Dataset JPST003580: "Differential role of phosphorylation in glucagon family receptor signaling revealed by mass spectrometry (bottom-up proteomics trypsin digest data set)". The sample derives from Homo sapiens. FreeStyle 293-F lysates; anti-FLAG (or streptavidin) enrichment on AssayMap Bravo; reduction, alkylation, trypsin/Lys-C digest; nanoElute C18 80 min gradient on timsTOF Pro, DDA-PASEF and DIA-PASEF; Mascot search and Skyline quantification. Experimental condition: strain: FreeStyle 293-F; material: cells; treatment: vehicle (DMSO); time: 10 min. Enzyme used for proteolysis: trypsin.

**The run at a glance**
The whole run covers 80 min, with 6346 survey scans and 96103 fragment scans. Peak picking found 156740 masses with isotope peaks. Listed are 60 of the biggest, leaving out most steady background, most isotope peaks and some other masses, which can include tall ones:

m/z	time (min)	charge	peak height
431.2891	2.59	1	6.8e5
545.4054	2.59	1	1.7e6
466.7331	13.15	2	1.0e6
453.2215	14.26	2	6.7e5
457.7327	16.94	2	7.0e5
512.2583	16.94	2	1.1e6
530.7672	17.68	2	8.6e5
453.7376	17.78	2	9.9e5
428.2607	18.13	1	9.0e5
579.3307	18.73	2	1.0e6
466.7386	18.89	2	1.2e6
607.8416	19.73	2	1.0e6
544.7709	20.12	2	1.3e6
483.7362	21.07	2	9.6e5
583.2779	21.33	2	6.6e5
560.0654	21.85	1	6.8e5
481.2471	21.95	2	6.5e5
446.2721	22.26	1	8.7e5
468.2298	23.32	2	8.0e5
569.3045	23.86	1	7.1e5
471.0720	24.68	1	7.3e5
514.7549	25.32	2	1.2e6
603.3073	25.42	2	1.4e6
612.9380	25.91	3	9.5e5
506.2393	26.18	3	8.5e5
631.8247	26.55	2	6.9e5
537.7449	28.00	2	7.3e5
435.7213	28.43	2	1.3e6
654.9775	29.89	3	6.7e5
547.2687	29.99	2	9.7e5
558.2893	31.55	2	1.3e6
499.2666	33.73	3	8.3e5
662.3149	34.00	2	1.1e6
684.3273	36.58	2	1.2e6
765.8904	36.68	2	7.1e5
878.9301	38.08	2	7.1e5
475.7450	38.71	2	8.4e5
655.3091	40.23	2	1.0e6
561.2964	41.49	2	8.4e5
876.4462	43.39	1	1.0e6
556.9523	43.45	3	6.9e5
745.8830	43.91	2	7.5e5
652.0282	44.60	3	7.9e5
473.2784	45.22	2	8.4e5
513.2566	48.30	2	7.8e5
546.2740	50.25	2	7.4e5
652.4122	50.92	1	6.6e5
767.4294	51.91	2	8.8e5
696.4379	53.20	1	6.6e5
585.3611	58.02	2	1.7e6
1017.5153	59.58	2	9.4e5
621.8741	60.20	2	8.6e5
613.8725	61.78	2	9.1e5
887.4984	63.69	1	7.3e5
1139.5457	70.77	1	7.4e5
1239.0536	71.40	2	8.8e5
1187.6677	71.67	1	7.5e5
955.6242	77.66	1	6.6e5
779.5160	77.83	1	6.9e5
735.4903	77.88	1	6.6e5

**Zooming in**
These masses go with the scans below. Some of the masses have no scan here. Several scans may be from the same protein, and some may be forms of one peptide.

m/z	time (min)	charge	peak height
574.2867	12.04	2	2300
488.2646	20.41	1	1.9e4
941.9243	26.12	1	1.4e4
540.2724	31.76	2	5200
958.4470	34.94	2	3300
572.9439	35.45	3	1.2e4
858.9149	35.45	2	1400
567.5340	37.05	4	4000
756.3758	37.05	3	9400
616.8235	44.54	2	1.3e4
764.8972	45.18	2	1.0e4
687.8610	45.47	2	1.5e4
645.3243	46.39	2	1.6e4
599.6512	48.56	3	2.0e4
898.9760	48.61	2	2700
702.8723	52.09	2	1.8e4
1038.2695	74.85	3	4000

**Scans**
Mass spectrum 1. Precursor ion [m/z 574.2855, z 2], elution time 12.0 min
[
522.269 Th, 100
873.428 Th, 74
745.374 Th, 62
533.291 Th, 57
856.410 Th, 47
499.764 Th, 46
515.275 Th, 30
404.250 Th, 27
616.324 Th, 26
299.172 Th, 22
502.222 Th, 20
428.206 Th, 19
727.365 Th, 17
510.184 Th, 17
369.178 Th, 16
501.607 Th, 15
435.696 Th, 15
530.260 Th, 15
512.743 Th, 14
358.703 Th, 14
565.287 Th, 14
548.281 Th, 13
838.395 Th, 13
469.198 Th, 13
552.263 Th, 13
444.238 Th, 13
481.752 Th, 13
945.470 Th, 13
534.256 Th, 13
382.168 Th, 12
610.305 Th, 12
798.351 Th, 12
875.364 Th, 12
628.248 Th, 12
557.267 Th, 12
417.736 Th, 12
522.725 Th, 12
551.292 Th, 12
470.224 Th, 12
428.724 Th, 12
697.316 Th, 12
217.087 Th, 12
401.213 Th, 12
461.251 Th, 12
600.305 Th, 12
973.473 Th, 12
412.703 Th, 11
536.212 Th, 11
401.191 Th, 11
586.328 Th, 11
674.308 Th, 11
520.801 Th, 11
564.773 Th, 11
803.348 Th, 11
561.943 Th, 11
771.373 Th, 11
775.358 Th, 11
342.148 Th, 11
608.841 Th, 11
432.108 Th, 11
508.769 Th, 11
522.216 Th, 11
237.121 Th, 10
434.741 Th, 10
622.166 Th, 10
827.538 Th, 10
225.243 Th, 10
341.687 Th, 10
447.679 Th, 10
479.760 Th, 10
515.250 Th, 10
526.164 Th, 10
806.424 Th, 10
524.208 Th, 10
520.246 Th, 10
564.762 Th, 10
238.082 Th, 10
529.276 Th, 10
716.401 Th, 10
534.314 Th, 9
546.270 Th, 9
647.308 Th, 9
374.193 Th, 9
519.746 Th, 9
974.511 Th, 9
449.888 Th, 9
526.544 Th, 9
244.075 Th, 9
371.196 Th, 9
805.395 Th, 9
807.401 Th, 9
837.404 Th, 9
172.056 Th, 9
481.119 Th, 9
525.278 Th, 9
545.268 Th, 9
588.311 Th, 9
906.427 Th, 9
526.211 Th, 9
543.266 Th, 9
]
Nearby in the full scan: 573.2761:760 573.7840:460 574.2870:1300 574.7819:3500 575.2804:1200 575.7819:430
Peptide candidates: no confident match

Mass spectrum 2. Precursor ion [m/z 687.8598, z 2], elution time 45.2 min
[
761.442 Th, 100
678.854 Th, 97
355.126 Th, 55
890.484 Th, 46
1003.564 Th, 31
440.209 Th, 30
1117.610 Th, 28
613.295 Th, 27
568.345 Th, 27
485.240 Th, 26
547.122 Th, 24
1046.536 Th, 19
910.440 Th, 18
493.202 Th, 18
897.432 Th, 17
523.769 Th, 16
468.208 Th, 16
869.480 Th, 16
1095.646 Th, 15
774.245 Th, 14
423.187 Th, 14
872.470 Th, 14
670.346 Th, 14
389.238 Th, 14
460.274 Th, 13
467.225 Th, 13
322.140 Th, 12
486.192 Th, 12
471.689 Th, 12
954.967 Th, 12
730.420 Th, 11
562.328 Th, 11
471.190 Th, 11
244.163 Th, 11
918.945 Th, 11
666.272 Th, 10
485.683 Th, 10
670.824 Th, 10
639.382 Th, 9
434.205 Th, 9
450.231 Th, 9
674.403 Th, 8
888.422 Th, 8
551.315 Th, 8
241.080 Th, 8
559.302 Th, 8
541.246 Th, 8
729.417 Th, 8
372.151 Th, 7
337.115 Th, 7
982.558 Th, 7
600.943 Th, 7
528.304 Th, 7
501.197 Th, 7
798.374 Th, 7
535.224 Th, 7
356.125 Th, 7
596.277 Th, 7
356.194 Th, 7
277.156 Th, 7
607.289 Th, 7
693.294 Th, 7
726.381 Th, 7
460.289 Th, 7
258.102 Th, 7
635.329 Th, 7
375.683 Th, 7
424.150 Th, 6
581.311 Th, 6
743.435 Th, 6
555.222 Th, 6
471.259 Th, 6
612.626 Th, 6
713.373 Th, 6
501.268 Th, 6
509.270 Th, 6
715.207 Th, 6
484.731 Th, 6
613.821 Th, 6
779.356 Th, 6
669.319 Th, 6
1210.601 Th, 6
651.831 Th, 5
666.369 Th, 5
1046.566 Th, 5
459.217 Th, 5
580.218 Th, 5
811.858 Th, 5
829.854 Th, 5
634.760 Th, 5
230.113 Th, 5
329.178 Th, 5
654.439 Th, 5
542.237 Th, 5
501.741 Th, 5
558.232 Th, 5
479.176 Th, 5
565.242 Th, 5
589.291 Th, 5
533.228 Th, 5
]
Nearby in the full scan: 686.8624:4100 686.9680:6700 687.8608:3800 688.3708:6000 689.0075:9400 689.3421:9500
Peptide candidates:
1) QENLESLTALEK, probability 99%
Fragment assignments: 230.113 = a2, 241.080 = b2-17, 355.126 = b3-17, 372.151 = b3, 389.238 = y3, 460.274 = y4, 467.225 = b4-18, 468.208 = b4-17, 485.240 = b4, 559.302 = y10^2+, 596.277 = b5-18, 674.403 = y6, 678.854 = p-18^2+, 743.435 = y7-18, 761.442 = y7, 872.470 = y8-18, 890.484 = y8, 897.432 = b8-18, 1003.564 = y9, 1117.610 = y10, 1210.601 = b11-18

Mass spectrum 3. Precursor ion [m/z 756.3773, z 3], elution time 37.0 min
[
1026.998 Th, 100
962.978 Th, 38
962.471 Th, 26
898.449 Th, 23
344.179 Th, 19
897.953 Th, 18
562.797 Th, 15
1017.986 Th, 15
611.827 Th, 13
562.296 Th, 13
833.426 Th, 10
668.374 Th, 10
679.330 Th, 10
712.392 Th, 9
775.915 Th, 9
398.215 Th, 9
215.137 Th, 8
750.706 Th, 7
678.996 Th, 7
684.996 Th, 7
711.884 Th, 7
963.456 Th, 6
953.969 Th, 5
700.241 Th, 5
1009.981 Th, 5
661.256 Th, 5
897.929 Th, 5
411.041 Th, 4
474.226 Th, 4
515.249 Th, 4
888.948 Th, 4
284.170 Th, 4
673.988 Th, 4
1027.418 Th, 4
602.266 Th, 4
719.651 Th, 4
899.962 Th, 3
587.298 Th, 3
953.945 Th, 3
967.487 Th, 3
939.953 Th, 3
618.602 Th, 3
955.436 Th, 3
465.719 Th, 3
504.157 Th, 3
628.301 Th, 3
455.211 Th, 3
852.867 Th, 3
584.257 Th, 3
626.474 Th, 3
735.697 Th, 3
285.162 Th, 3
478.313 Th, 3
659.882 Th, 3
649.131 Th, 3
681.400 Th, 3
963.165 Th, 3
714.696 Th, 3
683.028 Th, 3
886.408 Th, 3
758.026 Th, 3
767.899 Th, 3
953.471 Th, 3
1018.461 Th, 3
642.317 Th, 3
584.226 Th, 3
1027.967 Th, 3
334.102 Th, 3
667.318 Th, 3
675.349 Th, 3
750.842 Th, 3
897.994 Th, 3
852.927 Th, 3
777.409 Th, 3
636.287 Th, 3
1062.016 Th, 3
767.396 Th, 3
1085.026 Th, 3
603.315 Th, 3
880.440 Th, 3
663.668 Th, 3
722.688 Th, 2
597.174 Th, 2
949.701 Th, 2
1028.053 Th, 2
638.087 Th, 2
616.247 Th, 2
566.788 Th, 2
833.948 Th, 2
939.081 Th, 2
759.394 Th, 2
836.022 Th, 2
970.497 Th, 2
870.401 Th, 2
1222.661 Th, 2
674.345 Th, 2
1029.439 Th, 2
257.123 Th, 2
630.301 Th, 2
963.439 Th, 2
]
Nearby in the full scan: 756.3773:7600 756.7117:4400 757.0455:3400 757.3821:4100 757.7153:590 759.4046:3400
Peptide candidates:
1) TLEEEDQSIVRPLETENHK, probability 99%
Fragment assignments: 215.137 = b2, 284.170 = y2, 344.179 = b3, 398.215 = y3, 455.211 = b4-18, 562.296 = y9^2+, 562.797 = y9^2+ 13C, 584.257 = b5-18, 602.266 = b5, 603.315 = y10-17^2+, 611.827 = y10^2+, 628.301 = y5, 642.317 = b11-17^2+, 668.374 = y11^2+, 684.996 = y17^3+, 711.884 = y12^2+, 712.392 = y12^2+ 13C, 722.688 = y18^3+, 750.706 = p-17^3+, 767.396 = y13-17^2+, 767.899 = y13-17^2+ 13C, 775.915 = y13^2+, 833.426 = y14^2+, 888.948 = y15-18^2+, 897.953 = y15^2+, 898.449 = y15^2+ 13C, 953.471 = y16-18^2+, 953.969 = y16-17^2+, 962.471 = y16^2+, 962.978 = y16^2+ 13C, 967.487 = y8, 1017.986 = y17-18^2+, 1026.998 = y17^2+, 1222.661 = y10

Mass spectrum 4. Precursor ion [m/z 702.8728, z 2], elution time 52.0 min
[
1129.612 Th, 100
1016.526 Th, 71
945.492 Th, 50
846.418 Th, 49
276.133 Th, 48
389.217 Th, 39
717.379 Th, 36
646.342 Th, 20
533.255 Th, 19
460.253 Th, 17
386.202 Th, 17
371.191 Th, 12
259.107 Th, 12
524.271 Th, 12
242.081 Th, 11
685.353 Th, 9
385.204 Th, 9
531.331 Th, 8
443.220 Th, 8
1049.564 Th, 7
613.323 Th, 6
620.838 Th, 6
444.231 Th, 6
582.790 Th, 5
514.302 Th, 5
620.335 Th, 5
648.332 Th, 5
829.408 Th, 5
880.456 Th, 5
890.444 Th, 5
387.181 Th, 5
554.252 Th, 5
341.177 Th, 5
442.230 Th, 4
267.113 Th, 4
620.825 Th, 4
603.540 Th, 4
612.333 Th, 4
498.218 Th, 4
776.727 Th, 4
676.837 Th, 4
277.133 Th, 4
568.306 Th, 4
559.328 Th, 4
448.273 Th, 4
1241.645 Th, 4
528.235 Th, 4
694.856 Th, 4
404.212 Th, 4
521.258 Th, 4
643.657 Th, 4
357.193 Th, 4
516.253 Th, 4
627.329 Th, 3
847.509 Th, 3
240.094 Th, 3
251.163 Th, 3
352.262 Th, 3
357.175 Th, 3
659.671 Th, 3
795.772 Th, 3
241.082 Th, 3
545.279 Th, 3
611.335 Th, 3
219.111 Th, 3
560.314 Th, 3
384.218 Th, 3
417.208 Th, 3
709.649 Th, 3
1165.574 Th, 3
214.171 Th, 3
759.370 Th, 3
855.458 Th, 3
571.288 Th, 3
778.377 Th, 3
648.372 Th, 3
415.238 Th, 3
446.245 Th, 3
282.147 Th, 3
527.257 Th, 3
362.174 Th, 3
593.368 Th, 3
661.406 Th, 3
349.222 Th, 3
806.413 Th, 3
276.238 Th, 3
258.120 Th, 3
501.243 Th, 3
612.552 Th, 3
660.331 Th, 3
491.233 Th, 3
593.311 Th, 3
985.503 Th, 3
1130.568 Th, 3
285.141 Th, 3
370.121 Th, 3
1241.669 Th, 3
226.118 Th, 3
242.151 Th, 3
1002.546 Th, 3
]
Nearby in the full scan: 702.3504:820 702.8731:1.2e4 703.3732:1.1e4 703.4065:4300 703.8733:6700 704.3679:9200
Peptide candidates:
1) FQLAVEALEQEK, probability 99%
Fragment assignments: 242.151 = internal QL, 258.120 = b2-18, 259.107 = b2-17, 276.133 = b2, 371.191 = internal LEQ, 386.202 = y3-18, 387.181 = y3-17, 389.217 = b3, 404.212 = y3, 442.230 = internal ALEQ, 460.253 = b4, 531.331 = a5, 533.255 = y4, 559.328 = b5, 620.335 = y11-18^2+, 620.825 = y11-17^2+, 620.838 = y11-18^2+ 13C, 646.342 = y5, 717.379 = y6, 829.408 = y7-17, 846.418 = y7, 855.458 = b8-17, 945.492 = y8, 1016.526 = y9, 1129.612 = y10

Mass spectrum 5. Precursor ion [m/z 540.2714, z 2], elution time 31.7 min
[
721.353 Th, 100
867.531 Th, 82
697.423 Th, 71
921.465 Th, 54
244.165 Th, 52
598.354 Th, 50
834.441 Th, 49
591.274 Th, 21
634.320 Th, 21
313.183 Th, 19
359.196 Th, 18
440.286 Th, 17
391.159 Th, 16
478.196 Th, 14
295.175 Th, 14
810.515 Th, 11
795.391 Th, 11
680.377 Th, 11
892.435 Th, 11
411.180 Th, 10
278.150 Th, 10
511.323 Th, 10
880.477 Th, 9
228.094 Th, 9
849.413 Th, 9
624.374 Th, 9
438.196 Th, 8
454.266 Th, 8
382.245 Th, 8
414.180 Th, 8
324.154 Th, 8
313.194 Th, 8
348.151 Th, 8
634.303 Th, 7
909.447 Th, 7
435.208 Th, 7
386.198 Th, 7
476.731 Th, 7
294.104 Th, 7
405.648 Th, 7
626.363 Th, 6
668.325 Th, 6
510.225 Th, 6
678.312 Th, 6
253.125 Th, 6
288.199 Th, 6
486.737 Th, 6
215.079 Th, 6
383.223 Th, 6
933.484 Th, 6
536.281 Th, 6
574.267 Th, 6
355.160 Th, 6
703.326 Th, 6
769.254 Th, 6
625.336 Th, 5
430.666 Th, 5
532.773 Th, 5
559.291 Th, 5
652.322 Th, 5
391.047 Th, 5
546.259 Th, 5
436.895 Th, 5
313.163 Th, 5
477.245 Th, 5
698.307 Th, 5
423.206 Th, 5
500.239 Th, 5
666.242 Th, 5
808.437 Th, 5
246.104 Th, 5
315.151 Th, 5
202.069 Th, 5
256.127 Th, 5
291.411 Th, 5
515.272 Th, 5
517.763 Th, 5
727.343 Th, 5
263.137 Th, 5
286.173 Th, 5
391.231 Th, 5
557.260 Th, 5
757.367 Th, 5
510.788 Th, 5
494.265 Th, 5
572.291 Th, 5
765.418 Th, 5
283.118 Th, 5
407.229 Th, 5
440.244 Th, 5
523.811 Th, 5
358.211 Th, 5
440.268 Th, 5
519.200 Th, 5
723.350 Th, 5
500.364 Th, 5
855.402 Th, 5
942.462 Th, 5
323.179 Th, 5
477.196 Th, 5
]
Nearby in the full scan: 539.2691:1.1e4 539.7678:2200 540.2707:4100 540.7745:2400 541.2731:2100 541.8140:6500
Peptide candidates:
1) [Carbamidomethyl]-TSLSFQDPK, probability 80%
Fragment assignments: 228.094 = b2-18, 244.165 = y2, 246.104 = b2, 359.196 = b3, 391.159 = internal FQD, 478.196 = internal SFQD, 634.320 = y5, 721.353 = b6, 834.441 = y7, 921.465 = y8

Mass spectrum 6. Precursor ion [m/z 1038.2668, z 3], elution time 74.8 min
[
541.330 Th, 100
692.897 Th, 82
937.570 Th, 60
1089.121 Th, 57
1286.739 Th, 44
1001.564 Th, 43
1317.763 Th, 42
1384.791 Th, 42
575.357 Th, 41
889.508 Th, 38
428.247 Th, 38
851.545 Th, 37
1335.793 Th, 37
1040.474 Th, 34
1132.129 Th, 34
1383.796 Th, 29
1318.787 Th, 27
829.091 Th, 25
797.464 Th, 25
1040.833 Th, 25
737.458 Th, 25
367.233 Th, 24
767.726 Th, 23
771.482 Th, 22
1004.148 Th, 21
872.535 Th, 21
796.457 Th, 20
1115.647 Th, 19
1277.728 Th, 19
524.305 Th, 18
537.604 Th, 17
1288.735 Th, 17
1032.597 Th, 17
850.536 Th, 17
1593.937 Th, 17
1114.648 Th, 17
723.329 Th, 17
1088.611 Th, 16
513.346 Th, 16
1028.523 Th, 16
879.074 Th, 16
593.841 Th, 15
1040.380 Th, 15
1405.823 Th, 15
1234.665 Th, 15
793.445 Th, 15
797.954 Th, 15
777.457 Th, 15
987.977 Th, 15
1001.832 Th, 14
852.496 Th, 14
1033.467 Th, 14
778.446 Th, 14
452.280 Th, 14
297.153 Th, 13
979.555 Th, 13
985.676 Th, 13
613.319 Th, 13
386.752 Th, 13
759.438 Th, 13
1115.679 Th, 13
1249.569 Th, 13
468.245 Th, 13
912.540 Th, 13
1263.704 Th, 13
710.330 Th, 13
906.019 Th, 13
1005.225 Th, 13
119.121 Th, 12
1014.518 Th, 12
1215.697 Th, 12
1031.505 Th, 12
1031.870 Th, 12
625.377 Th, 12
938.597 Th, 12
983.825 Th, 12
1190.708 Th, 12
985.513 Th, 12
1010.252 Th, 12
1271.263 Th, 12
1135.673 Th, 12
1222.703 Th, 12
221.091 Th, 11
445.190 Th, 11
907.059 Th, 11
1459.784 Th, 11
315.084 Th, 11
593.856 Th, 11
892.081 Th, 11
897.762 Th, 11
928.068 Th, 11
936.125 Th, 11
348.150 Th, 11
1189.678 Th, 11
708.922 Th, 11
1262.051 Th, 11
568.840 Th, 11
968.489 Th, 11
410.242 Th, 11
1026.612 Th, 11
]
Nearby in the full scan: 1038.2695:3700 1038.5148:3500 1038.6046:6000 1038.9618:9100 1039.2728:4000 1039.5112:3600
Peptide candidates:
1) [Carbamidomethyl]-LGSLLPVLSPTSLPSPLPATLETPVPAFLK, probability 65%
Fragment assignments: 297.153 = b3-18, 410.242 = b4-18, 428.247 = b4, 541.330 = b5, 575.357 = y5, 613.319 = internal PATLET, 737.458 = b7, 771.482 = y7, 797.464 = y15^2+, 850.536 = b8, 872.535 = y8, 889.508 = y17^2+, 937.570 = b9, 1001.564 = y9, 1032.597 = p-17^3+, 1088.611 = y21^2+, 1114.648 = y10, 1115.647 = y10 13C, 1132.129 = y22^2+, 1135.673 = b11, 1215.697 = y11, 1222.703 = b12, 1277.728 = y25-18^2+, 1286.739 = y12, 1317.763 = b13-18, 1335.793 = b13, 1383.796 = y13, 1384.791 = y13 13C, 1593.937 = y15

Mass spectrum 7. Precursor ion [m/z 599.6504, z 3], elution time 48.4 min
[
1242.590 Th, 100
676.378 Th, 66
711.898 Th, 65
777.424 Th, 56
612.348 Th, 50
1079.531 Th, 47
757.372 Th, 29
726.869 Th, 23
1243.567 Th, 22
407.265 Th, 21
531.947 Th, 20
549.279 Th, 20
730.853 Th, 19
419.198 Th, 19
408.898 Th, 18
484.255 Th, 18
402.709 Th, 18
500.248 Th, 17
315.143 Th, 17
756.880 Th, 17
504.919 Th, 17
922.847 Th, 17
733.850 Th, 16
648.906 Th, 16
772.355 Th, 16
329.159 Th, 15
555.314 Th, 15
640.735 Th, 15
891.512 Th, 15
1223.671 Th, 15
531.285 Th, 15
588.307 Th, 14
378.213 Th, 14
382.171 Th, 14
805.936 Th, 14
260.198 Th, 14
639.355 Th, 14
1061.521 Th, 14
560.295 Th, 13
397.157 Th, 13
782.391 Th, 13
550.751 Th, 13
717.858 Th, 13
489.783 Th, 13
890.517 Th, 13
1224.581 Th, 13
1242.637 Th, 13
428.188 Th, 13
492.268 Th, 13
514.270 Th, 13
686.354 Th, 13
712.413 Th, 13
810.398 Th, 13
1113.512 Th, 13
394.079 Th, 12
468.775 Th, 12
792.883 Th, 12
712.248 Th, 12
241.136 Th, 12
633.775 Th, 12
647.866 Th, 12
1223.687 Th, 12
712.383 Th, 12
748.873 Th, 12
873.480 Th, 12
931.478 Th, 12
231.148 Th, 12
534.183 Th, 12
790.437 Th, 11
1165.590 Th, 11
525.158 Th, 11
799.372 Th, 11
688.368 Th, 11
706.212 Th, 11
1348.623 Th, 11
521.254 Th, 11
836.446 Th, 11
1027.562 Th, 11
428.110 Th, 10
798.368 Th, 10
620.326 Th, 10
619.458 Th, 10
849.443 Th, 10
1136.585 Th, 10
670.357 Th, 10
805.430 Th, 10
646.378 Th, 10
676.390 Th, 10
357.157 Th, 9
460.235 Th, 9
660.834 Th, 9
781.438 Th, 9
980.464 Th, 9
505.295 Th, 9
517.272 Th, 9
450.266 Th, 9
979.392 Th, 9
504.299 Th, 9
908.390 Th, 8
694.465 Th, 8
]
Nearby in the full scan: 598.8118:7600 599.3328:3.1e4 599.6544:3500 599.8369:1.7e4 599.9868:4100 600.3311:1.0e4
Peptide candidates:
1) TSWAGAPVHLGQGQFLK, probability 99%
Fragment assignments: 260.198 = y2, 315.143 = internal WAG, 357.157 = b3-18, 407.265 = y3, 428.188 = b4-18, 555.314 = y10-17^2+, 612.348 = y11^2+, 639.355 = y12-17^2+, 647.866 = y12^2+, 676.378 = y13^2+, 711.898 = y14^2+, 777.424 = y7, 873.480 = y8-17, 890.517 = y8, 1027.562 = y9, 1223.687 = y11

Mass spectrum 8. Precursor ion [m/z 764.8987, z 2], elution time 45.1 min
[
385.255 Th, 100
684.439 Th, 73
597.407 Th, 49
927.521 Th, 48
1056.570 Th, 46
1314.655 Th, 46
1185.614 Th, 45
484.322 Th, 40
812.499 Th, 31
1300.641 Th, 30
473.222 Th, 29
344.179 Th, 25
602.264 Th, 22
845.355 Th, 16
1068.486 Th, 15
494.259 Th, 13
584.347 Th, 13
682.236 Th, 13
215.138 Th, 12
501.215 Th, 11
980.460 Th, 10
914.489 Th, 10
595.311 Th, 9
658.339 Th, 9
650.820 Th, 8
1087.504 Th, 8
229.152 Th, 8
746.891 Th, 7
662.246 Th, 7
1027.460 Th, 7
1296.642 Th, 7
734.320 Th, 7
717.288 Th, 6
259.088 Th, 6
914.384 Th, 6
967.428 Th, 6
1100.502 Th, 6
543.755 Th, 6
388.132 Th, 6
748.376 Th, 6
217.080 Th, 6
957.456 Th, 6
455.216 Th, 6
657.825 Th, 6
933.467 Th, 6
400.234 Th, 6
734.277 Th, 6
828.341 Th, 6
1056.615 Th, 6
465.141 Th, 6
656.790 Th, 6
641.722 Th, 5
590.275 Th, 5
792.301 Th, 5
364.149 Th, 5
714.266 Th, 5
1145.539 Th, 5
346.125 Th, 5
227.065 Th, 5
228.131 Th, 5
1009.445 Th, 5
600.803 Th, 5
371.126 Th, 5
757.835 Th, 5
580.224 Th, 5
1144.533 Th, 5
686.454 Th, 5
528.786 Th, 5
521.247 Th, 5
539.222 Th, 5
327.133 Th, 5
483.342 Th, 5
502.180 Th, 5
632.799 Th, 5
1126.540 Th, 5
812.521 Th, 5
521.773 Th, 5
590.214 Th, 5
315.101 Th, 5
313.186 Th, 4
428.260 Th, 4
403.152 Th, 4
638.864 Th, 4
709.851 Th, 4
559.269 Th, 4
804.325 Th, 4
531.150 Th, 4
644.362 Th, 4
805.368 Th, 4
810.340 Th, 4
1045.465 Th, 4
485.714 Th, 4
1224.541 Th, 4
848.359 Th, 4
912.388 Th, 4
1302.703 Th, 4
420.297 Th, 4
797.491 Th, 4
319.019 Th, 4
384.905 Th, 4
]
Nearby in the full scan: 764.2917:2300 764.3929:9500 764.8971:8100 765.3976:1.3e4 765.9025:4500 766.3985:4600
Compared with scan 3, the neutral mass is about 738.33 Da lighter. The peaks in common include scan 3's b2, b3 and b5. Moved by the same mass, divided by the ion's charge: that scan's y10 to 484.322 (y4 here), y15^2+ to 528.786 (y9^2+ here), y17^2+ to 657.825 (y11^2+ here).
Peptide candidates:
1) TLEEEDQSIVRPL, probability 99%
Fragment assignments: 215.138 = b2, 229.152 = y2, 344.179 = b3, 385.255 = y3, 388.132 = internal EEE, 455.216 = b4-18, 473.222 = b4, 484.322 = y4, 501.215 = internal LEEE, 502.180 = internal EEDQ, 528.786 = y9^2+, 597.407 = y5, 602.264 = b5, 650.820 = b11^2+, 657.825 = y11^2+, 684.439 = y6, 717.288 = b6, 812.499 = y7, 845.355 = b7, 914.384 = b8-18, 927.521 = y8, 1027.460 = b9-18, 1045.465 = b9, 1056.570 = y9, 1144.533 = b10, 1145.539 = b10 13C, 1185.614 = y10, 1296.642 = y11-18, 1300.641 = b11, 1314.655 = y11

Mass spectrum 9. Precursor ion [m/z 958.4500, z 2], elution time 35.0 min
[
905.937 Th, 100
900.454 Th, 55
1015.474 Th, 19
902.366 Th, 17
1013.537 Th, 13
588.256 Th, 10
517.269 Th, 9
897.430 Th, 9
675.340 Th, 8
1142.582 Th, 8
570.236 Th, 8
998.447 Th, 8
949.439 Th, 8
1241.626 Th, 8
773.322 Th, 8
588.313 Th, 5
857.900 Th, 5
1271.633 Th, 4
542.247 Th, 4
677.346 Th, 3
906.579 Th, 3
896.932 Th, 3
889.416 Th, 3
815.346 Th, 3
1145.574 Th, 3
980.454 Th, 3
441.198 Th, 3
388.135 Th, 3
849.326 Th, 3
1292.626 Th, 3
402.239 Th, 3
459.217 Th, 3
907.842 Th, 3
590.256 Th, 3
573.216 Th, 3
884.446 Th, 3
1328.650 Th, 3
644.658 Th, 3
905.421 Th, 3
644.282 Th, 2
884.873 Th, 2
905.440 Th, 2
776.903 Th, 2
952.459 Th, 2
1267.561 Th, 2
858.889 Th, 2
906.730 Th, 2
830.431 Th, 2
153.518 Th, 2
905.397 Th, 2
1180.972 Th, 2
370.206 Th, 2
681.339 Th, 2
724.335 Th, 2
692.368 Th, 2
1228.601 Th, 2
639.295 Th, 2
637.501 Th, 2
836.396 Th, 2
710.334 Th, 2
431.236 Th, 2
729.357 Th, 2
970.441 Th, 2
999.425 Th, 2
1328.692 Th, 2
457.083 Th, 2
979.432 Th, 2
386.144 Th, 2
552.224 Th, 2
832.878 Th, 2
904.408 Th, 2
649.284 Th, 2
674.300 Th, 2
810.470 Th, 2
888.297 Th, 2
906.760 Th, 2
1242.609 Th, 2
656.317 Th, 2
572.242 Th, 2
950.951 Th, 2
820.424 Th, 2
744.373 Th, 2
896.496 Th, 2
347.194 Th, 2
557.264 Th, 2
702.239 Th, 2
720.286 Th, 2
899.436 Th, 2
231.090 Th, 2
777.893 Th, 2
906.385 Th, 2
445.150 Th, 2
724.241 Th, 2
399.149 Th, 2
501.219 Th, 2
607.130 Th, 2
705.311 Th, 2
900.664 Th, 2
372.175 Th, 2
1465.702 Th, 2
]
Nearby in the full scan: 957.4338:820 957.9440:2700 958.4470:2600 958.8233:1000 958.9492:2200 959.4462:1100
Peptide candidates:
1) SLEEEGQELPQSADVQR picked at isotope +1, probability 45%
2) SLEEEGQ[Deamidated]ELPQSADVQR, probability 40%
Either deamidation, or the instrument picked a heavier isotope.
Fragment assignments, taking the likeliest candidate: 372.175 = internal LEE, 388.135 = internal EEE, 402.239 = y3, 441.198 = b4-18, 459.217 = b4, 501.219 = internal LEEE, 517.269 = y4, 570.236 = b5-18, 588.256 = b5, 588.313 = y5, 675.340 = y6, 773.322 = b7, 857.900 = y15^2+, 900.454 = y8, 902.366 = b8, 905.440 = y16-18^2+, 905.937 = y16-17^2+, 949.439 = p-17^2+, 998.447 = b9-17, 1013.537 = y9, 1015.474 = b9, 1142.582 = y10

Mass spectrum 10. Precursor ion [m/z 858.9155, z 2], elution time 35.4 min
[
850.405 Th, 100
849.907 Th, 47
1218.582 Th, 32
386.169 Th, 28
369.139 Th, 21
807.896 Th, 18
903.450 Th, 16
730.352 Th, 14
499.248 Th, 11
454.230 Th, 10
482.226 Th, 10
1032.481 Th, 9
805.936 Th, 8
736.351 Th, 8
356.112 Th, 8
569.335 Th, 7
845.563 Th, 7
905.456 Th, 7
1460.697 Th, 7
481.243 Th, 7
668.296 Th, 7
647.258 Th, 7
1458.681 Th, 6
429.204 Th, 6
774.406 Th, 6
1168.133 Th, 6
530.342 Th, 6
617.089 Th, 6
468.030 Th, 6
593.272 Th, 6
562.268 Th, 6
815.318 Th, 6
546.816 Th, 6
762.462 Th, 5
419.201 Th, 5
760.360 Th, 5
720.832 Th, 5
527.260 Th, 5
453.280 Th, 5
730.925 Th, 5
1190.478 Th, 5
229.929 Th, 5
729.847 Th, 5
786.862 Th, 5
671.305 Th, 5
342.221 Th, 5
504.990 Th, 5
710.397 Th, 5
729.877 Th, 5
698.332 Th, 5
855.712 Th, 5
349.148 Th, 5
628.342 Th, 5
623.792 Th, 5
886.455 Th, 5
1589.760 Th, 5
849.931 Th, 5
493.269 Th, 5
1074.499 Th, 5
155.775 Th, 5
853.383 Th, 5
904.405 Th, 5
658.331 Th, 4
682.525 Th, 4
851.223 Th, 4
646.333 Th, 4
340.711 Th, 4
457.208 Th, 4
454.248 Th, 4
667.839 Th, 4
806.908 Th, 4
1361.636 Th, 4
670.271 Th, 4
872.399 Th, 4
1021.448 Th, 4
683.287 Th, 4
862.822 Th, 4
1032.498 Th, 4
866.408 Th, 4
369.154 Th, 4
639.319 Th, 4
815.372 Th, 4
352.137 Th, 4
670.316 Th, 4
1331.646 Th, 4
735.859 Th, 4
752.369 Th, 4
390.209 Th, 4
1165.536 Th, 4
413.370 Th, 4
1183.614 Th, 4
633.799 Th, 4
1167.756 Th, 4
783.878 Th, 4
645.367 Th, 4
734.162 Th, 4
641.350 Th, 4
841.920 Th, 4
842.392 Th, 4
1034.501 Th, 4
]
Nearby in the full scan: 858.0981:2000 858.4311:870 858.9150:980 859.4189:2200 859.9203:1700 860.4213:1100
Peptide candidates:
1) QQEIWEEEDLNRK, probability 99%
Fragment assignments: 369.139 = b3-17, 386.169 = b3, 481.243 = b4-18, 482.226 = b4-17, 499.248 = b4, 530.342 = y4, 628.342 = y5-17, 645.367 = y5, 668.296 = b5-17, 774.406 = y6, 849.907 = p-18^2+, 850.405 = p-17^2+, 903.450 = y7, 1032.498 = y8, 1218.582 = y9, 1331.646 = y10, 1460.697 = y11

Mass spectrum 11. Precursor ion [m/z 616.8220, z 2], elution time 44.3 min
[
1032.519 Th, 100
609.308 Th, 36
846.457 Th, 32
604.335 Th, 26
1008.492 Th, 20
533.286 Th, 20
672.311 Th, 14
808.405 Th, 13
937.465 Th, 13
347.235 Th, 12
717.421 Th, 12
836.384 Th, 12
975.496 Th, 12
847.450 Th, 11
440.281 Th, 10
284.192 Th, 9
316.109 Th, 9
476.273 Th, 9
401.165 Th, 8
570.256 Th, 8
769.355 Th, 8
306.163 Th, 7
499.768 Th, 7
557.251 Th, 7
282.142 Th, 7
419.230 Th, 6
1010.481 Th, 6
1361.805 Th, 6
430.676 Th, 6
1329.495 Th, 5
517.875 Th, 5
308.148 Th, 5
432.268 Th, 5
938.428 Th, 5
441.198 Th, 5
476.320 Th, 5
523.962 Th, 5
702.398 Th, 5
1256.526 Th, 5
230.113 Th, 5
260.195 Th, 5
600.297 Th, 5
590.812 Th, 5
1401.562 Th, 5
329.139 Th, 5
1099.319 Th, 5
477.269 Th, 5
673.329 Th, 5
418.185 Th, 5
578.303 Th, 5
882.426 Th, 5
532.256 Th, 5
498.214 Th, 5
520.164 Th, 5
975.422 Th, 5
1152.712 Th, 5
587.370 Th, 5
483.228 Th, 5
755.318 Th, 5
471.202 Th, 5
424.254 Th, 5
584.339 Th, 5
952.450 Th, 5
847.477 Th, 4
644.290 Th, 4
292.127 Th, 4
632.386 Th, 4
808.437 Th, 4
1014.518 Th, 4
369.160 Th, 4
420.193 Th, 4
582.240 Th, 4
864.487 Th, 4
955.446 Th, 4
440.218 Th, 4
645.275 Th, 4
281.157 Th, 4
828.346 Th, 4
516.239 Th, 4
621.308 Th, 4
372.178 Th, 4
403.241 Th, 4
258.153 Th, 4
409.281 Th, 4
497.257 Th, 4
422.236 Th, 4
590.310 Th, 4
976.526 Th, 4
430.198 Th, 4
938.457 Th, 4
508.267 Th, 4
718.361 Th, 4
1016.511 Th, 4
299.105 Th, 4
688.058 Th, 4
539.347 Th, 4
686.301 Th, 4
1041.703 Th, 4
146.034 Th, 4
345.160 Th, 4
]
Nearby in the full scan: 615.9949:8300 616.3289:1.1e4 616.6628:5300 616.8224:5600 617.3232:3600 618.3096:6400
Peptide candidates:
1) SLGEEIQESLK, probability 99%
Fragment assignments: 260.195 = y2, 347.235 = y3, 372.178 = internal EEI, 476.273 = y4, 498.214 = b5-18, 516.239 = b5, 604.335 = y5, 717.421 = y6, 846.457 = y7, 955.446 = b9-18, 975.496 = y8, 1014.518 = y9-18, 1032.519 = y9

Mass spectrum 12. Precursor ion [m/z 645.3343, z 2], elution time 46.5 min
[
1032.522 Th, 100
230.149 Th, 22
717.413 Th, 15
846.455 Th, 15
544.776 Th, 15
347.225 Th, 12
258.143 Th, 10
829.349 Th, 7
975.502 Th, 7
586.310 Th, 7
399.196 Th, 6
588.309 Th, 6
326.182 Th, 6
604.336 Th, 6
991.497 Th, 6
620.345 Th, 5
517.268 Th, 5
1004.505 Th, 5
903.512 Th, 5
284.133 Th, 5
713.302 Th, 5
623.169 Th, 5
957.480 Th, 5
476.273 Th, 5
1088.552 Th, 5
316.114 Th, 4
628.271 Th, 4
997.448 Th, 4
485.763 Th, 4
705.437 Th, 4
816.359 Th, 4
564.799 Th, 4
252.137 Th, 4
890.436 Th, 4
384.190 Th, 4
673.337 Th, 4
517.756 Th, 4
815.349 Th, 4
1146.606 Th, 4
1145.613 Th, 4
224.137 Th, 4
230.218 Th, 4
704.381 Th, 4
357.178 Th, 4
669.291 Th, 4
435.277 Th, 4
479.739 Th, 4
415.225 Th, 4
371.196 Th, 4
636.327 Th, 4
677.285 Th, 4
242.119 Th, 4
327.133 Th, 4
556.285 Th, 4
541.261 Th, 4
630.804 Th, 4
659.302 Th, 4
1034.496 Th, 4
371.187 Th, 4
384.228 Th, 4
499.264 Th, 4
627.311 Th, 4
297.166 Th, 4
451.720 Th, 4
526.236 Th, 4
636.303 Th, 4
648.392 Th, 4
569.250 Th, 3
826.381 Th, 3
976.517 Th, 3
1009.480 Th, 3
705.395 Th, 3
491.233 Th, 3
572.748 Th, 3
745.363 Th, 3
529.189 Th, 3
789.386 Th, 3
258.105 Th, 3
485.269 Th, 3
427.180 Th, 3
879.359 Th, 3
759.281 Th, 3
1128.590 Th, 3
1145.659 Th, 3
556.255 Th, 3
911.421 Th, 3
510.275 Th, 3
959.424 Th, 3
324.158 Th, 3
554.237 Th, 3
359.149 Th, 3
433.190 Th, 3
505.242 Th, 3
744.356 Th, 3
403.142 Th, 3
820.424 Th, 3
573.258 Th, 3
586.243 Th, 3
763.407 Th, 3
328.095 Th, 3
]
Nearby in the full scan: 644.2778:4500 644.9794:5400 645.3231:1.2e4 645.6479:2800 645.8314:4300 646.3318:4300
Compared with scan 11, the neutral mass is about 57.02 Da heavier. Recurring here: scan 11's y3, y4, y5, y6, y7, y8 and y9. Moved by the same mass: that scan's b5 to 573.258.
Peptide candidates:
1) [Carbamidomethyl]-SLGEEIQESLK, probability 80%
Fragment assignments: 230.149 = a2, 258.143 = b2, 316.114 = internal GEE, 347.225 = y3, 371.196 = internal EIQ, 415.225 = y7-17^2+, 476.273 = y4, 479.739 = y8-17^2+, 564.799 = y10-17^2+, 573.258 = b5, 586.310 = y5-18, 604.336 = y5, 636.327 = p-18^2+, 717.413 = y6, 846.455 = y7, 957.480 = y8-18, 975.502 = y8, 1032.522 = y9, 1128.590 = y10-17, 1145.613 = y10

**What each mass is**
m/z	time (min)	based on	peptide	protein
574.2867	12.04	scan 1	not assigned	-
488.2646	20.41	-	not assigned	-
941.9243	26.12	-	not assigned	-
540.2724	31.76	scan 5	[Carbamidomethyl]-TSLSFQDPK (uncertain)	NES, if the peptide is right
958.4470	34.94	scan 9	SLEEEGQELPQSADVQR picked at isotope +1 (uncertain)	NES
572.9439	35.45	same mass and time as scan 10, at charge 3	QQEIWEEEDLNRK	NES
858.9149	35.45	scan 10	QQEIWEEEDLNRK	NES
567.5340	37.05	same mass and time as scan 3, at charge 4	TLEEEDQSIVRPLETENHK	NES
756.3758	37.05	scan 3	TLEEEDQSIVRPLETENHK	NES
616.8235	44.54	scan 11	SLGEEIQESLK	NES
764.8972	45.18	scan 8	TLEEEDQSIVRPL	NES
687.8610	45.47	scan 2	QENLESLTALEK	NES
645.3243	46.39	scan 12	[Carbamidomethyl]-SLGEEIQESLK (uncertain)	NES, if the peptide is right
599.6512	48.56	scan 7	TSWAGAPVHLGQGQFLK	NES
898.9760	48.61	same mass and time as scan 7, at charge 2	TSWAGAPVHLGQGQFLK	NES
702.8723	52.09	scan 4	FQLAVEALEQEK	NES
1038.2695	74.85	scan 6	[Carbamidomethyl]-LGSLLPVLSPTSLPSPLPATLETPVPAFLK (uncertain)	NES, if the peptide is right

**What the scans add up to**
- Scans 2, 3, 4, 7, 8, 9, 10 and 11: 8 peptides of Nestin (NES, P48681). These scans cover residues 260-271, 520-532, 548-558, 661-672, 724-742, 934-950 and 1589-1605 of its 1621 residues. Scans 5, 6 and 12 may belong here too.